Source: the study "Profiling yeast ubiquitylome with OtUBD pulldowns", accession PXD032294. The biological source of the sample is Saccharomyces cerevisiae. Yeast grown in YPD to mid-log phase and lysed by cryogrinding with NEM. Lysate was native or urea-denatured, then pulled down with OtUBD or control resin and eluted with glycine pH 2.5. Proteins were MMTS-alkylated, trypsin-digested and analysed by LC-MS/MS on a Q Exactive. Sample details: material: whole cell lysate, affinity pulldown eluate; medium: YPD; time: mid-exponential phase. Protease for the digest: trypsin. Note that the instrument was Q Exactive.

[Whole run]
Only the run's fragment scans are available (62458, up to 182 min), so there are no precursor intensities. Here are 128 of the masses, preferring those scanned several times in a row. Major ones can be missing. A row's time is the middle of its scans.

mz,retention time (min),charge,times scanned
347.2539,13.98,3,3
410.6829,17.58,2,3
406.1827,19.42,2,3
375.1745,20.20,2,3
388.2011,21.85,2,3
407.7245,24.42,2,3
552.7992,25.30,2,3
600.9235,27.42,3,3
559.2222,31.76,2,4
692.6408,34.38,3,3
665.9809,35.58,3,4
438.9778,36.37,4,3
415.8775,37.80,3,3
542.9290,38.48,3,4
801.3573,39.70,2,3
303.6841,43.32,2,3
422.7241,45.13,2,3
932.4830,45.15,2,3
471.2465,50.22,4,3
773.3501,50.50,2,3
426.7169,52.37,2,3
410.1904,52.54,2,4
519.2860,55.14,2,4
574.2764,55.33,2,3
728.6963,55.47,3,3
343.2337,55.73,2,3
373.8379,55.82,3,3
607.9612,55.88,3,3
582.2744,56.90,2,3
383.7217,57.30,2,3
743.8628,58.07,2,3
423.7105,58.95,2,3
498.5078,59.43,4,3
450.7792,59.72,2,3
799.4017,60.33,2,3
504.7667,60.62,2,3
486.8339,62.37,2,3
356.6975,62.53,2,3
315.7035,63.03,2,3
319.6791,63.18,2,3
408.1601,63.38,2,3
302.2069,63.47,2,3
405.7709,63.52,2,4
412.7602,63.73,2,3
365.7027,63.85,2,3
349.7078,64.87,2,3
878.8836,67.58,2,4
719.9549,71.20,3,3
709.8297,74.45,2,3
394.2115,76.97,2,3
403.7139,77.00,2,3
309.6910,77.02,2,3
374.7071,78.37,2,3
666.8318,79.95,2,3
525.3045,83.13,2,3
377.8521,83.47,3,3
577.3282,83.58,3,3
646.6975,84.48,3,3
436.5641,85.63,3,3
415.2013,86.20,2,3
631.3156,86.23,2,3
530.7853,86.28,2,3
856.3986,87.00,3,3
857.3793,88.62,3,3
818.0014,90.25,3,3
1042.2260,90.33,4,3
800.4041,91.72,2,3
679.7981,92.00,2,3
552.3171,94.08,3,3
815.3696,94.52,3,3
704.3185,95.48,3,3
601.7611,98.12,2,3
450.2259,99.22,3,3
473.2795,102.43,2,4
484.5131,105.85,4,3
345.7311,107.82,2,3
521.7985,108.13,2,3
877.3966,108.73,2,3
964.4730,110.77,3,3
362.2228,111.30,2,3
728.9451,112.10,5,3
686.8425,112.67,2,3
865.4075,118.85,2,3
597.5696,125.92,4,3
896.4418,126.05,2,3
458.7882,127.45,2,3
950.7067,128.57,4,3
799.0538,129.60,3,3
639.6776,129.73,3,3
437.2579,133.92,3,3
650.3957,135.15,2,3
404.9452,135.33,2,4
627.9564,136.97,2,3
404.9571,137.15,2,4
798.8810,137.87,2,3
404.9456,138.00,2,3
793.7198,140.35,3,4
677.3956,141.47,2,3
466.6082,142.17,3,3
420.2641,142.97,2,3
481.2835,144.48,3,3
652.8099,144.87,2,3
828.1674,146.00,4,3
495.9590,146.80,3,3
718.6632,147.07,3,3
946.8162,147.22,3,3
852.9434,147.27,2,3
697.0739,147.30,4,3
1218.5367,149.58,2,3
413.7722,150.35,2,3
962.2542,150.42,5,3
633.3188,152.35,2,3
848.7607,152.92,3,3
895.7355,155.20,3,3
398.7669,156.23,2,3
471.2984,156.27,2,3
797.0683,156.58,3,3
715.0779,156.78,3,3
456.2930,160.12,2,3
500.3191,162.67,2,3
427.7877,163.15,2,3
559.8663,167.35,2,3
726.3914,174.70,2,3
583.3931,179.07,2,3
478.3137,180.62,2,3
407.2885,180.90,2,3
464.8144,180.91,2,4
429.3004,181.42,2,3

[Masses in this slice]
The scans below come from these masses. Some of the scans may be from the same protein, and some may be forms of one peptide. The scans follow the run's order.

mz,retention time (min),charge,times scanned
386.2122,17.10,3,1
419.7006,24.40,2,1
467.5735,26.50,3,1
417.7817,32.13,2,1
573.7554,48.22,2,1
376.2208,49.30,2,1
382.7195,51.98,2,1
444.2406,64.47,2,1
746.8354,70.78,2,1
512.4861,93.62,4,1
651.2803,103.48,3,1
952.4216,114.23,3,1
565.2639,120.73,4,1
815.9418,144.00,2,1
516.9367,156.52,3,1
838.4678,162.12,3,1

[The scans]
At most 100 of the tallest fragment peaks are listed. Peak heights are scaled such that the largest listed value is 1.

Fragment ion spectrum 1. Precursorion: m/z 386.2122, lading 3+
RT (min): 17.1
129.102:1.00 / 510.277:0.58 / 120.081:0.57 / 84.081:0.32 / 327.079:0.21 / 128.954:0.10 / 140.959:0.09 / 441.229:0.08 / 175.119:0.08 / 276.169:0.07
Assignments:
175.119: y1 +R
510.277: y4 +PHT
276.169: b2 +FK
441.229: b7^2
84.081: K-NH3 immonium
120.081: F immonium
Best hit: FKNEKPHTR
Chance of being right: 99%
From: Elongator complex protein 2 (ELP2, P42935)

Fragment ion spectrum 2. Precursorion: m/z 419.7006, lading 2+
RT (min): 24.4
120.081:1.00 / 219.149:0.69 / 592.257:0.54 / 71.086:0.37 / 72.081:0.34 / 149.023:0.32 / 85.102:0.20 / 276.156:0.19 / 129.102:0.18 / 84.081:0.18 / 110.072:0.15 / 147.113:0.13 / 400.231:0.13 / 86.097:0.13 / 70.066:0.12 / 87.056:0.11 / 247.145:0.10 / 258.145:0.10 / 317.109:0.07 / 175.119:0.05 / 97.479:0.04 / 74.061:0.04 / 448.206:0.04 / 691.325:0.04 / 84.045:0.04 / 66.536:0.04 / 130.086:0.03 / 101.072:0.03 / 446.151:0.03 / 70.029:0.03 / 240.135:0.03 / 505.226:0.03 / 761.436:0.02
Assignments:
147.113: y1 +K
276.156: y2 +E
448.206: y4 +GD
505.226: y5 +G
592.257: y6 +S
691.325: y7 +V
247.145: b2 +FV
129.102: y1-H2O
130.086: y1-NH3
258.145: y2-H2O
219.149: a2
317.109: internal-SGGD
72.081: V immonium
84.045: E-H2O immonium
84.081: K-NH3 immonium
120.081: F immonium
Best hit: FVSGGDEK
Chance of being right: 99%
From: Elongator complex protein 2 (ELP2, P42935)

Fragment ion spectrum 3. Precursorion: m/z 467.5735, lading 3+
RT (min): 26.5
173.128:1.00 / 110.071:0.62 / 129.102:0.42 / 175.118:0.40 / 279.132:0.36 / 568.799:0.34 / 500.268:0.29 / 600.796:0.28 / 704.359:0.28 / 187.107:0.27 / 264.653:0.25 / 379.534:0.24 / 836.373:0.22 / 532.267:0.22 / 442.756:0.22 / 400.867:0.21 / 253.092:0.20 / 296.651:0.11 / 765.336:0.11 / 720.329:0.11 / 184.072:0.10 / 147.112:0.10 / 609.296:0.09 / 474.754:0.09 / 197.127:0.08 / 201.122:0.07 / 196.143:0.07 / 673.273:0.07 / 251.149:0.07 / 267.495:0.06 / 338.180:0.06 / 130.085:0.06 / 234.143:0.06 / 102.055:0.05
Assignments:
175.118: y1 +R
296.651: y4^2 +NM(ox)R
474.754: y7^2 +KLD
532.267: y8^2 +D
600.796: y9^2 +H
400.867: y9^3
201.122: b2 +SI
338.180: b3 +H
264.653: y4-CH4SO^2
442.756: y7-CH4SO^2
500.268: y8-CH4SO^2
568.799: y9-CH4SO^2
173.128: a2
110.071: H immonium
Best hit: SIHDKLDNM(ox)RR
Chance of being right: 99%
From: Vacuolar transporter chaperone 3 complex subunit 3 (VTC3, Q02725)

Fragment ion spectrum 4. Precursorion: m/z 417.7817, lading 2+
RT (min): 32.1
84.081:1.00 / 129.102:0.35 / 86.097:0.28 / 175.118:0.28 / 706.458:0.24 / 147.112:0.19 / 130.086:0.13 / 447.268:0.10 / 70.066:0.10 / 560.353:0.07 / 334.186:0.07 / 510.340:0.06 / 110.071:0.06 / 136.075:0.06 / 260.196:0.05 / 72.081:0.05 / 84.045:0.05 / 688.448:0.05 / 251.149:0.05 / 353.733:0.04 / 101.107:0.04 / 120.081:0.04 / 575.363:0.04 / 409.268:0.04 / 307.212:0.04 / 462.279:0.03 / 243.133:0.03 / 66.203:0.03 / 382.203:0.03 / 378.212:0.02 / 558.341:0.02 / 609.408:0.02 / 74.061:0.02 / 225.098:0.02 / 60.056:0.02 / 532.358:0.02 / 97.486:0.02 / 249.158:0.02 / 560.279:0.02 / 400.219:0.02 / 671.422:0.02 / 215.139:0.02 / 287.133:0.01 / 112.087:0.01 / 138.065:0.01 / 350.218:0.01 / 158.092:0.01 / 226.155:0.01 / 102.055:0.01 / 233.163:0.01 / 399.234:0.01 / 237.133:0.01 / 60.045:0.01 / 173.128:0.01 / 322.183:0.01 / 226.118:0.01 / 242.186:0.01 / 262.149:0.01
Assignments:
147.112: y1 +K
260.196: y2 +L
510.340: y4 +HL
609.408: y5 +V
706.458: y6 +P
353.733: y6^2
226.155: b2 +KP
462.279: b4 +VH
575.363: b5 +L
688.448: b6 +L
129.102: y1-H2O
130.086: y1-NH3
242.186: y2-H2O
307.212: b3-H2O
558.341: b5-NH3
671.422: b6-NH3
101.107: a1
409.268: parent-NH3^2
334.186: internal-PVH
350.218: internal-VHL
447.268: internal-PVHL
560.353: internal-PVHLL
70.066: P immonium
72.081: V immonium
84.081: K-NH3 immonium
86.097: L/I immonium
110.071: H immonium
Best hit: KPVHLLK
Chance of being right: 99%
From: Vacuolar transporter chaperone 3 complex subunit 3 (VTC3, Q02725)

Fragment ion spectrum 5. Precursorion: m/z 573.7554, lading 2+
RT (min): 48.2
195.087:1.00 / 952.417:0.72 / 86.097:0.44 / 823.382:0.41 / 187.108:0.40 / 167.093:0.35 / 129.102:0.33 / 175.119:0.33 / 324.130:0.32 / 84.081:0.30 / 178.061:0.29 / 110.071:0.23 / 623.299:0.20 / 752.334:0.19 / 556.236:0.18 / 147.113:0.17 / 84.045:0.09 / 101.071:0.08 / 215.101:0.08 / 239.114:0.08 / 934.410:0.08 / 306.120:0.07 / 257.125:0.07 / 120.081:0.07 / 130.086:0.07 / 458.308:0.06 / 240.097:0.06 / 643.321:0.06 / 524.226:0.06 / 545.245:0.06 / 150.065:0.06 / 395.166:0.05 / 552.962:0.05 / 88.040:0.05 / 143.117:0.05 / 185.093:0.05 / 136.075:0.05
Assignments:
175.119: y1 +R
524.226: y4 +TC(mmts)V
623.299: y5 +V
752.334: y6 +E
823.382: y7 +A
952.417: y8 +E
545.245: y9^2 +H
195.087: b2 +GH
324.130: b3 +E
395.166: b4 +A
934.410: y8-H2O
306.120: b3-H2O
167.093: a2
84.045: E-H2O immonium
110.071: H immonium
Best hit: GHEAEVTC(mmts)VR
Chance of being right: 99%
From: Elongator complex protein 2 (ELP2, P42935)

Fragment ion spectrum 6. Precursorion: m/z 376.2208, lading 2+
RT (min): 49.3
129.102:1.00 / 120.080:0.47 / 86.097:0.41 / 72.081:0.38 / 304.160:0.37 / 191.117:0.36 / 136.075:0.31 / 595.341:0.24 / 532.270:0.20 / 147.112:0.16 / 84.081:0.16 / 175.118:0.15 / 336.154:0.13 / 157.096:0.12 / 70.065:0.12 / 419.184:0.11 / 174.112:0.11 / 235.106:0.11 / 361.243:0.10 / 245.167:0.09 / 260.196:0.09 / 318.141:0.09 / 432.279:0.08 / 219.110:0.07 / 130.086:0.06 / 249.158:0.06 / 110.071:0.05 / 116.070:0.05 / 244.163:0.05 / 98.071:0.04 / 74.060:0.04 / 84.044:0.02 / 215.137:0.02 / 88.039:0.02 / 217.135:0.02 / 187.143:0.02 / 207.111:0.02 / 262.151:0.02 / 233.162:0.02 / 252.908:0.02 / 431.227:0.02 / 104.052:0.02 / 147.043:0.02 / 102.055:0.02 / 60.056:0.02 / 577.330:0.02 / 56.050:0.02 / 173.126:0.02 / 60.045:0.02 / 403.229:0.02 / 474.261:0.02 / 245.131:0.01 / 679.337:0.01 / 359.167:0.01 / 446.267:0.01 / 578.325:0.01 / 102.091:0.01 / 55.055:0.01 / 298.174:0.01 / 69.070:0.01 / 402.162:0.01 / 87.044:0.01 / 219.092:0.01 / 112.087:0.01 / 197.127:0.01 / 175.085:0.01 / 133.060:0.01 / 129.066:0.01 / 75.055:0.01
Assignments:
147.112: y1 +K
260.196: y2 +L
361.243: y3 +T
432.279: y4 +A
595.341: y5 +Y
298.174: y5^2
157.096: b2 +GV
130.086: y1-NH3
577.330: y5-H2O
129.102: a2
187.143: internal-TL-CO
197.127: internal-TL-H2O
207.111: internal-YA-CO
215.137: internal-TL
235.106: internal-YA
318.141: internal-YAT-H2O
336.154: internal-YAT
72.081: V immonium
74.060: T immonium
84.081: K-NH3 immonium
86.097: L/I immonium
136.075: Y immonium
Best hit: GVYATLK
Chance of being right: 99%
From: Elongator complex protein 2 (ELP2, P42935)

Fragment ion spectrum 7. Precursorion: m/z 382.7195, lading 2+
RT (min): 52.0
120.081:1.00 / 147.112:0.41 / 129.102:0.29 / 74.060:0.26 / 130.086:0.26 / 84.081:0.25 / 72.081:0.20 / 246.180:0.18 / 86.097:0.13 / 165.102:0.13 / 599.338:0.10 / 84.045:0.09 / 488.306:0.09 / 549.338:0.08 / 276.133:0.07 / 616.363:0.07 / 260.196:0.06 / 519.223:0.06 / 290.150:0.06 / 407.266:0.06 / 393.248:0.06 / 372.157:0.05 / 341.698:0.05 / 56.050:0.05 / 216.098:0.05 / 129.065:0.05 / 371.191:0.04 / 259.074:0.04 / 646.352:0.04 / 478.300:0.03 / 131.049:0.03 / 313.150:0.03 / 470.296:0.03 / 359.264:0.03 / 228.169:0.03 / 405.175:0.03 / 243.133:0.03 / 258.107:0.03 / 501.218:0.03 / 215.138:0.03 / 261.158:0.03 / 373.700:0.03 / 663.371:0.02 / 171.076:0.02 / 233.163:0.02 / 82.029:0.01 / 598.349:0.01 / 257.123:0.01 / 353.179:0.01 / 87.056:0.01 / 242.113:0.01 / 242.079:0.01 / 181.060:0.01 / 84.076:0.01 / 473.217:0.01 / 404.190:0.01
Assignments:
147.112: y1 +K
260.196: y2 +L
407.266: y3 +F
478.300: y4 +A
549.338: y5 +A
216.098: b2 +TN
129.102: y1-H2O
130.086: y1-NH3
646.352: y6-NH3
74.060: a1
233.163: internal-FL-CO
257.123: internal-NAA
261.158: internal-FL
290.150: internal-AAF
404.190: internal-NAAF
84.081: K-NH3 immonium
86.097: L/I immonium
87.056: N immonium
120.081: F immonium
Best hit: TNAAFLK
Chance of being right: 99%
From: Vacuolar transporter chaperone 3 complex subunit 3 (VTC3, Q02725)

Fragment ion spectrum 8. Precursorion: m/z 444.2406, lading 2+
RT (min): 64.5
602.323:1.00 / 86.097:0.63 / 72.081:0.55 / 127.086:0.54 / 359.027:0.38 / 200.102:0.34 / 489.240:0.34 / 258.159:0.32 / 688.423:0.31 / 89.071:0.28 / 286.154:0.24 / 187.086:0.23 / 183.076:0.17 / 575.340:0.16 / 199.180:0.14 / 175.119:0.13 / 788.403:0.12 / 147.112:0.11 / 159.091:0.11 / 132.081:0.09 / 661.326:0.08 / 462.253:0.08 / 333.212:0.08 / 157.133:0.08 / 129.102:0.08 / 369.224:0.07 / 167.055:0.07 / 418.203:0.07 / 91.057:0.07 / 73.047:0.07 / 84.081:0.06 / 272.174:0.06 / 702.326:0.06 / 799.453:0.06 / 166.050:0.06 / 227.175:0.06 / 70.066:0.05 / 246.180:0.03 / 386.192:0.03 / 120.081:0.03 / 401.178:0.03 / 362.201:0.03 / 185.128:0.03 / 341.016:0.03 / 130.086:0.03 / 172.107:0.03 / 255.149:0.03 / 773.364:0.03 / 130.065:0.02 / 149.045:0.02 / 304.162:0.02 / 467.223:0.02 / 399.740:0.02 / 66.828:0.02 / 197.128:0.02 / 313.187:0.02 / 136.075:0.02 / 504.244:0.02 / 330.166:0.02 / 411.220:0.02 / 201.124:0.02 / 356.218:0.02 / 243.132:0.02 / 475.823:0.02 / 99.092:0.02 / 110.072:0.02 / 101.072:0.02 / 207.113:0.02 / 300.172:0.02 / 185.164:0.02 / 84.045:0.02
Assignments:
175.119: y1 +R
304.162: y2 +E
418.203: y3 +N
489.240: y4 +A
602.323: y5 +L
788.403: y6 +W
286.154: b2 +VW
401.178: y3-NH3
386.192: y6-NH3^2
258.159: a2
157.133: internal-LA-CO
185.128: internal-LA
272.174: internal-WL-CO
300.172: internal-WL
72.081: V immonium
84.045: E-H2O immonium
86.097: L/I immonium
159.091: W immonium
Best hit: VWLANER
Chance of being right: 99%
From: Vacuolar transporter chaperone 3 complex subunit 3 (VTC3, Q02725) (or a close relative)
Probable co-eluting peptide: AQLLESVK, charge 2, m/z 444.26; its peaks: y1 147.112, b2 200.102, y2 246.180, b3 313.187, y3 333.212, y4 462.253, y5 575.340, y6 688.423

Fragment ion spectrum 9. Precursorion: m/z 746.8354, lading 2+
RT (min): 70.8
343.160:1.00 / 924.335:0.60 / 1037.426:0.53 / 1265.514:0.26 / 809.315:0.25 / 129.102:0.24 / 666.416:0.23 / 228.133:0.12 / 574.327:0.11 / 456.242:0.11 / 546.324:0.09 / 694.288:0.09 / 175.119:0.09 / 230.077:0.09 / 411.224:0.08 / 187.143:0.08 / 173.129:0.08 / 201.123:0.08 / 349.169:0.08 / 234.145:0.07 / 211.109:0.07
Assignments:
234.145: y2 +SK
349.169: y3 +D
694.288: y6 +SEE
809.315: y7 +D
924.335: y8 +D
1037.426: y9 +I
1265.514: y11 +DL
228.133: b2 +IN
343.160: b3 +D
456.242: b4 +L
129.102: y1-H2O
211.109: b2-NH3
230.077: internal-ND
Best hit: INDLIDDSEEDSK
Chance of being right: 99%
From: Elongator complex protein 2 (ELP2, P42935)

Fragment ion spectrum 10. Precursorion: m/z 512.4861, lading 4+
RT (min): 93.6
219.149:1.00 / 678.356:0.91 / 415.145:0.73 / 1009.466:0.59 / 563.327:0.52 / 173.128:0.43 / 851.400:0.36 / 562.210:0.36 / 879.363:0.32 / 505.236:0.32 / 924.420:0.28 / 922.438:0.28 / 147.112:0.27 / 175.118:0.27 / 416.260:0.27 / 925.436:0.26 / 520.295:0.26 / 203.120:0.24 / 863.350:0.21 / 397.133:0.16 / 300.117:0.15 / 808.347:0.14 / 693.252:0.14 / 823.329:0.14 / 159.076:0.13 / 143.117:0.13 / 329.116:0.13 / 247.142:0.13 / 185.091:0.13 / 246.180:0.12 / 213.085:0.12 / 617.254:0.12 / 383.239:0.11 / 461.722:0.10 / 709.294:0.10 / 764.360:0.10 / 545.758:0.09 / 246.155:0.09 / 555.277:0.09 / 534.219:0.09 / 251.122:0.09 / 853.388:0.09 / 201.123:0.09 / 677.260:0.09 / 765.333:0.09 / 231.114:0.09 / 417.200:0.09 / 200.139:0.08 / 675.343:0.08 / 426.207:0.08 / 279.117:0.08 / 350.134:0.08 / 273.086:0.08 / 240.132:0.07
Assignments:
147.112: y1 +K
246.180: y2 +V
383.239: y3 +H
520.295: y4 +H
764.360: y6 +ED
851.400: y7 +S
426.207: y7^2
922.438: y8 +A
461.722: y8^2
1009.466: y9 +S
505.236: y9^2
247.142: b2 +FV
808.347: b7
417.200: y7-H2O^2
545.758: y10-H2O^2
219.149: a2
300.117: internal-PDS
350.134: internal-SDF
415.145: internal-PDSD
562.210: internal-PDSDF
693.252: internal-PDSDFM
Best hit: FVPDSDFMVSASEDHHVK
Chance of being right: 99%
From: Elongator complex protein 2 (ELP2, P42935)

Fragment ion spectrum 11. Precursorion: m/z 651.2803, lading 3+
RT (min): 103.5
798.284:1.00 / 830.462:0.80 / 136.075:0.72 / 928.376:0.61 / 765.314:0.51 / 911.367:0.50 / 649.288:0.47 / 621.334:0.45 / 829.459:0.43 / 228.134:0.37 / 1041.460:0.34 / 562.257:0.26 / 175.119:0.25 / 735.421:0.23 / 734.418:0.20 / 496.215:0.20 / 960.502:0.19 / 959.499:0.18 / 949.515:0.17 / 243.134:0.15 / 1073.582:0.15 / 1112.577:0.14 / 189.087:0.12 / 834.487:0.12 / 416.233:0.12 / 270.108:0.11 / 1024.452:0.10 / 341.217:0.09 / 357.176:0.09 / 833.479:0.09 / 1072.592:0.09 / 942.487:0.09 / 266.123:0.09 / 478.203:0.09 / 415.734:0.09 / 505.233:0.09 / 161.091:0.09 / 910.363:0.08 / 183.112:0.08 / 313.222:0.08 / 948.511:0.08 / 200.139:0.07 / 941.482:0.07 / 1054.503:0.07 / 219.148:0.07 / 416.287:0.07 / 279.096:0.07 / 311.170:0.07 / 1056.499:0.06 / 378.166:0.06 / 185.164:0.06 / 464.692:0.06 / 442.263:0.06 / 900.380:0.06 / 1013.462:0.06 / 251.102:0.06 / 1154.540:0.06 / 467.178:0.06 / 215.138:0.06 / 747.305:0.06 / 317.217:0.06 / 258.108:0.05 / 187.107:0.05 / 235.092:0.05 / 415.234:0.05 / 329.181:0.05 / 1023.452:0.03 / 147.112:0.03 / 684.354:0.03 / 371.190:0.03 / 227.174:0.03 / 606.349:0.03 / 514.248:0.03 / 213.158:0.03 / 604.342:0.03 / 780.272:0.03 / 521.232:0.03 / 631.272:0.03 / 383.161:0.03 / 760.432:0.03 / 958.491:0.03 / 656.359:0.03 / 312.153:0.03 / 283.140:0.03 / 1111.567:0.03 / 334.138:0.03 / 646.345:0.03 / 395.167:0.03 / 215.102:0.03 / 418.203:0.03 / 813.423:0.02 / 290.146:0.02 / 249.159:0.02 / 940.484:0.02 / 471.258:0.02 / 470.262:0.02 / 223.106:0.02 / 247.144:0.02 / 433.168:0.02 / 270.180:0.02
Assignments:
175.119: y1 +R
290.146: y2 +D
418.203: y3 +Q
505.233: y4 +S
562.257: y5 +G
649.288: y6 +S
798.284: y7 +C(mmts)
911.367: y8 +L
1024.452: y9 +L
266.123: b2 +HQ
395.167: b3 +E
496.215: b4 +T
765.314: b7 +PGD
383.161: b7^2
928.376: b8 +Y
464.692: b8^2
1041.460: b9 +L
521.232: b9^2
1154.540: b10 +L
631.272: y6-H2O
780.272: y7-H2O
478.203: b4-H2O
747.305: b7-H2O
910.363: b8-H2O
1023.452: b9-H2O
900.380: a8
1013.462: a9
227.174: internal-LL
251.102: internal-DY-CO
258.108: internal-QE
270.108: internal-PGD
279.096: internal-DY
433.168: internal-PGDY
136.075: Y immonium
Best hit: HQETPGDYLLC(mmts)SGSQDR
Chance of being right: 99%
From: Elongator complex protein 2 (ELP2, P42935)
Probable co-eluting peptide: TSYDVLPVSYR, charge 2, m/z 650.33; its peaks: b2 189.087, b4 467.178, y5 621.334, y6 734.418, y8 948.511

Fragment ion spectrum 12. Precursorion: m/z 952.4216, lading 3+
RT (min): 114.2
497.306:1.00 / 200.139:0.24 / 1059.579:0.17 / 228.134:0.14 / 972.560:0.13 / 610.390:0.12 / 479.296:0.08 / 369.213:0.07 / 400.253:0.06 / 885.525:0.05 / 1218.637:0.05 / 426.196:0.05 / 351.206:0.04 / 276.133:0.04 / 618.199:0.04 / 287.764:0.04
Assignments:
400.253: y4
497.306: y5 +P
610.390: y6 +L
885.525: y8 +FQ
1059.579: y10 +SS
228.134: b2 +NI
426.196: b4-H2O
200.139: a2
276.133: internal-FQ
Best hit: NISEN(deam)GNDPYSDDTDSASSFQLPPGVK
Chance of being right: 70%
Other candidates: NISENGN(deam)DPYSDDTDSASSFQLPPGVK, probability 20%
From: Vacuolar transporter chaperone 3 complex subunit 3 (VTC3, Q02725)

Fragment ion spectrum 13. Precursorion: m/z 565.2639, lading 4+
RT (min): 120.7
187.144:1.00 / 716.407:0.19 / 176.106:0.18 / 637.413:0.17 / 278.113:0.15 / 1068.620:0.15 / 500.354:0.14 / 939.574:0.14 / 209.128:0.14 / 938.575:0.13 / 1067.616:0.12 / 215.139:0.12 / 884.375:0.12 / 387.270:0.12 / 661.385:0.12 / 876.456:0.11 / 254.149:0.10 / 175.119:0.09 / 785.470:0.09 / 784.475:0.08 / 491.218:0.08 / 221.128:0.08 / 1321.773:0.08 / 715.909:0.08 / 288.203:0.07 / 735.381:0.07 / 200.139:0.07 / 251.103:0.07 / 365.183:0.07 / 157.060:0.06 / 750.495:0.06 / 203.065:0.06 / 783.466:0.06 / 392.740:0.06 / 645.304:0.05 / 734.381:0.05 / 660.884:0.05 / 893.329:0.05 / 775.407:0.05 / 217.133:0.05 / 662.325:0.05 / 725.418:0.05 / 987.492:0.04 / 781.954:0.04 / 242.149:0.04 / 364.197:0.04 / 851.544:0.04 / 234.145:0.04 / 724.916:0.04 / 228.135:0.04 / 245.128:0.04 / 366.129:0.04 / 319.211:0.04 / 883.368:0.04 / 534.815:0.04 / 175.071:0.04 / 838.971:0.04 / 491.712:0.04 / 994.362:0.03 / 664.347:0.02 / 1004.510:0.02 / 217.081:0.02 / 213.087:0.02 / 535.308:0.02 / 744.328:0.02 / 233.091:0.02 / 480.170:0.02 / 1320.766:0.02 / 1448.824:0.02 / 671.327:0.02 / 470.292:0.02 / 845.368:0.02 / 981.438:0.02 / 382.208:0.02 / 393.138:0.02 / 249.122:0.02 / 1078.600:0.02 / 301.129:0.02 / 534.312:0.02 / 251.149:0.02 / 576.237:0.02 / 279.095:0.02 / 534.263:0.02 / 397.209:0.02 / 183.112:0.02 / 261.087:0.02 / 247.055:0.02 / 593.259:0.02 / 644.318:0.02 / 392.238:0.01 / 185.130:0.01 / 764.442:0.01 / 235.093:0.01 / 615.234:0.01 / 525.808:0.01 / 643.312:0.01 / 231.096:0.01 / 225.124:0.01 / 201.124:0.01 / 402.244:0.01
Assignments:
234.145: y2 +SK
397.209: y3 +Y
534.263: y4 +H
662.325: y5 +Q
775.407: y6 +I
876.456: y7 +T
1004.510: y8 +Q
249.122: b2 +FT
644.318: y5-H2O
645.304: y5-NH3
987.492: y8-NH3
221.128: a2
Best hit: FTDYSHLQC(mmts)IQTIQHYSK
Chance of being right: 90%
From: Elongator complex protein 2 (ELP2, P42935)

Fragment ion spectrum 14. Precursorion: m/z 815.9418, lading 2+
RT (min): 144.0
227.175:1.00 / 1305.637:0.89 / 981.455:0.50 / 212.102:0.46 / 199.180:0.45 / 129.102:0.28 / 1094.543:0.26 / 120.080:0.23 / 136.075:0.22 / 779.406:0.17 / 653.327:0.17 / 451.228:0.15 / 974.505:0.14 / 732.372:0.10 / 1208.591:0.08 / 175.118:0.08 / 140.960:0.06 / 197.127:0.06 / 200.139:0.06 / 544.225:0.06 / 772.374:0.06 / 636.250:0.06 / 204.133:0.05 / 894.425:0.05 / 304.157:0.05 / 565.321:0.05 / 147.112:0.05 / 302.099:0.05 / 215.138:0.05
Assignments:
175.118: y1 +R
304.157: y2 +E
451.228: y3 +F
779.406: y6 +NTI
894.425: y7 +D
981.455: y8 +S
1094.543: y9 +L
1208.591: y10 +N
1305.637: y11 +P
653.327: y11^2
227.175: b2 +LL
199.180: a2
197.127: internal-VP
212.102: internal-PN
215.138: internal-TI
120.080: F immonium
Best hit: LLVPNLSDNTIFER
Chance of being right: 99%
From: Histone transcription regulator 3 (HIR3, P47171)

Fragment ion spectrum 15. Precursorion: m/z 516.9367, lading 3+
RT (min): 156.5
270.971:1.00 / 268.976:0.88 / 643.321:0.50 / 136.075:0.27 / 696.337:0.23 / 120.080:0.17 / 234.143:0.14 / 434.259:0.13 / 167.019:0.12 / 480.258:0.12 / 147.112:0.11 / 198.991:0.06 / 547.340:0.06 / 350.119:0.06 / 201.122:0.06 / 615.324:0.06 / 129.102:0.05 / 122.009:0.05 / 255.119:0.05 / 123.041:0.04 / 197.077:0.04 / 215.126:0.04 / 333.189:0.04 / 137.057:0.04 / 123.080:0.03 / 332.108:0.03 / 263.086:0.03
Assignments:
147.112: y1 +K
234.143: y2 +S
434.259: y4 +SL
547.340: y5 +L
696.337: y6 +C(mmts)
333.189: b3 +KGF
480.258: b4 +F
643.321: b5 +Y
129.102: y1-H2O
615.324: a5
201.122: internal-LS
263.086: internal-LC(mmts)
332.108: internal-C(mmts)LS-H2O
350.119: internal-C(mmts)LS
120.080: F immonium
136.075: Y immonium
Best hit: KGFFYPLC(mmts)LSLSK
Chance of being right: 99%
From: Elongator complex protein 2 (ELP2, P42935)

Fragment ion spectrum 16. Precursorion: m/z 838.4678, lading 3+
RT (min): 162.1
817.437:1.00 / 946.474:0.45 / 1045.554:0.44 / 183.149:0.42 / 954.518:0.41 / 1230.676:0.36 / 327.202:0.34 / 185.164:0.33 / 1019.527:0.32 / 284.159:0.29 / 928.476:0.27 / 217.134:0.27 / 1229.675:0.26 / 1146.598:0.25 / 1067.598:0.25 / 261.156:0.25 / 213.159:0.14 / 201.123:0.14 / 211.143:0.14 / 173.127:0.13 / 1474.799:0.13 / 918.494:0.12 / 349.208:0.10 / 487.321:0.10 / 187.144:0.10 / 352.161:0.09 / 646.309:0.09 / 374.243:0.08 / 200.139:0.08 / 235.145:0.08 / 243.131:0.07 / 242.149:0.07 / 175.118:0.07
Assignments: none made
Best hit: no confident match

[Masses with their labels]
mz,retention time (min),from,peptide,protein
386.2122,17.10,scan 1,FKNEKPHTR,ELP2
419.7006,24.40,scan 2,FVSGGDEK,ELP2
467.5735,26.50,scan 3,SIHDKLDNM(ox)RR,VTC3
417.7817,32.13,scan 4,KPVHLLK,VTC3
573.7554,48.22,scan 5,GHEAEVTC(mmts)VR,ELP2
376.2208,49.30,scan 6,GVYATLK,ELP2
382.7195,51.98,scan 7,TNAAFLK,VTC3
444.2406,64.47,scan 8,VWLANER,VTC3 (or a close relative)
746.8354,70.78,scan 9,INDLIDDSEEDSK,ELP2
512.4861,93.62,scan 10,FVPDSDFMVSASEDHHVK,ELP2
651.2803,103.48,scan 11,HQETPGDYLLC(mmts)SGSQDR,ELP2
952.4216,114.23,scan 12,NISEN(deam)GNDPYSDDTDSASSFQLPPGVK (uncertain),VTC3
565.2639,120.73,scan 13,FTDYSHLQC(mmts)IQTIQHYSK,ELP2
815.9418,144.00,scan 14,LLVPNLSDNTIFER,HIR3
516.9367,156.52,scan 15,KGFFYPLC(mmts)LSLSK,ELP2
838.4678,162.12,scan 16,unassigned,-

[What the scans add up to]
- Scans 1, 2, 5, 6, 9, 10, 11, 13 and 15: 9 peptides of Elongator complex protein 2 (ELP2, P42935). These scans cover residues 50-84, 88-105, 148-160, 212-228, 237-249, 453-460 and 646-654 of its 788 residues.
- Scans 3, 4, 7, 8 and 12: 5 peptides of Vacuolar transporter chaperone 3 complex subunit 3 (VTC3, Q02725). These scans cover residues 577-587, 643-649, 655-688 and 699-705 of its 835 residues. 1 of the peptides could also come from a close relative.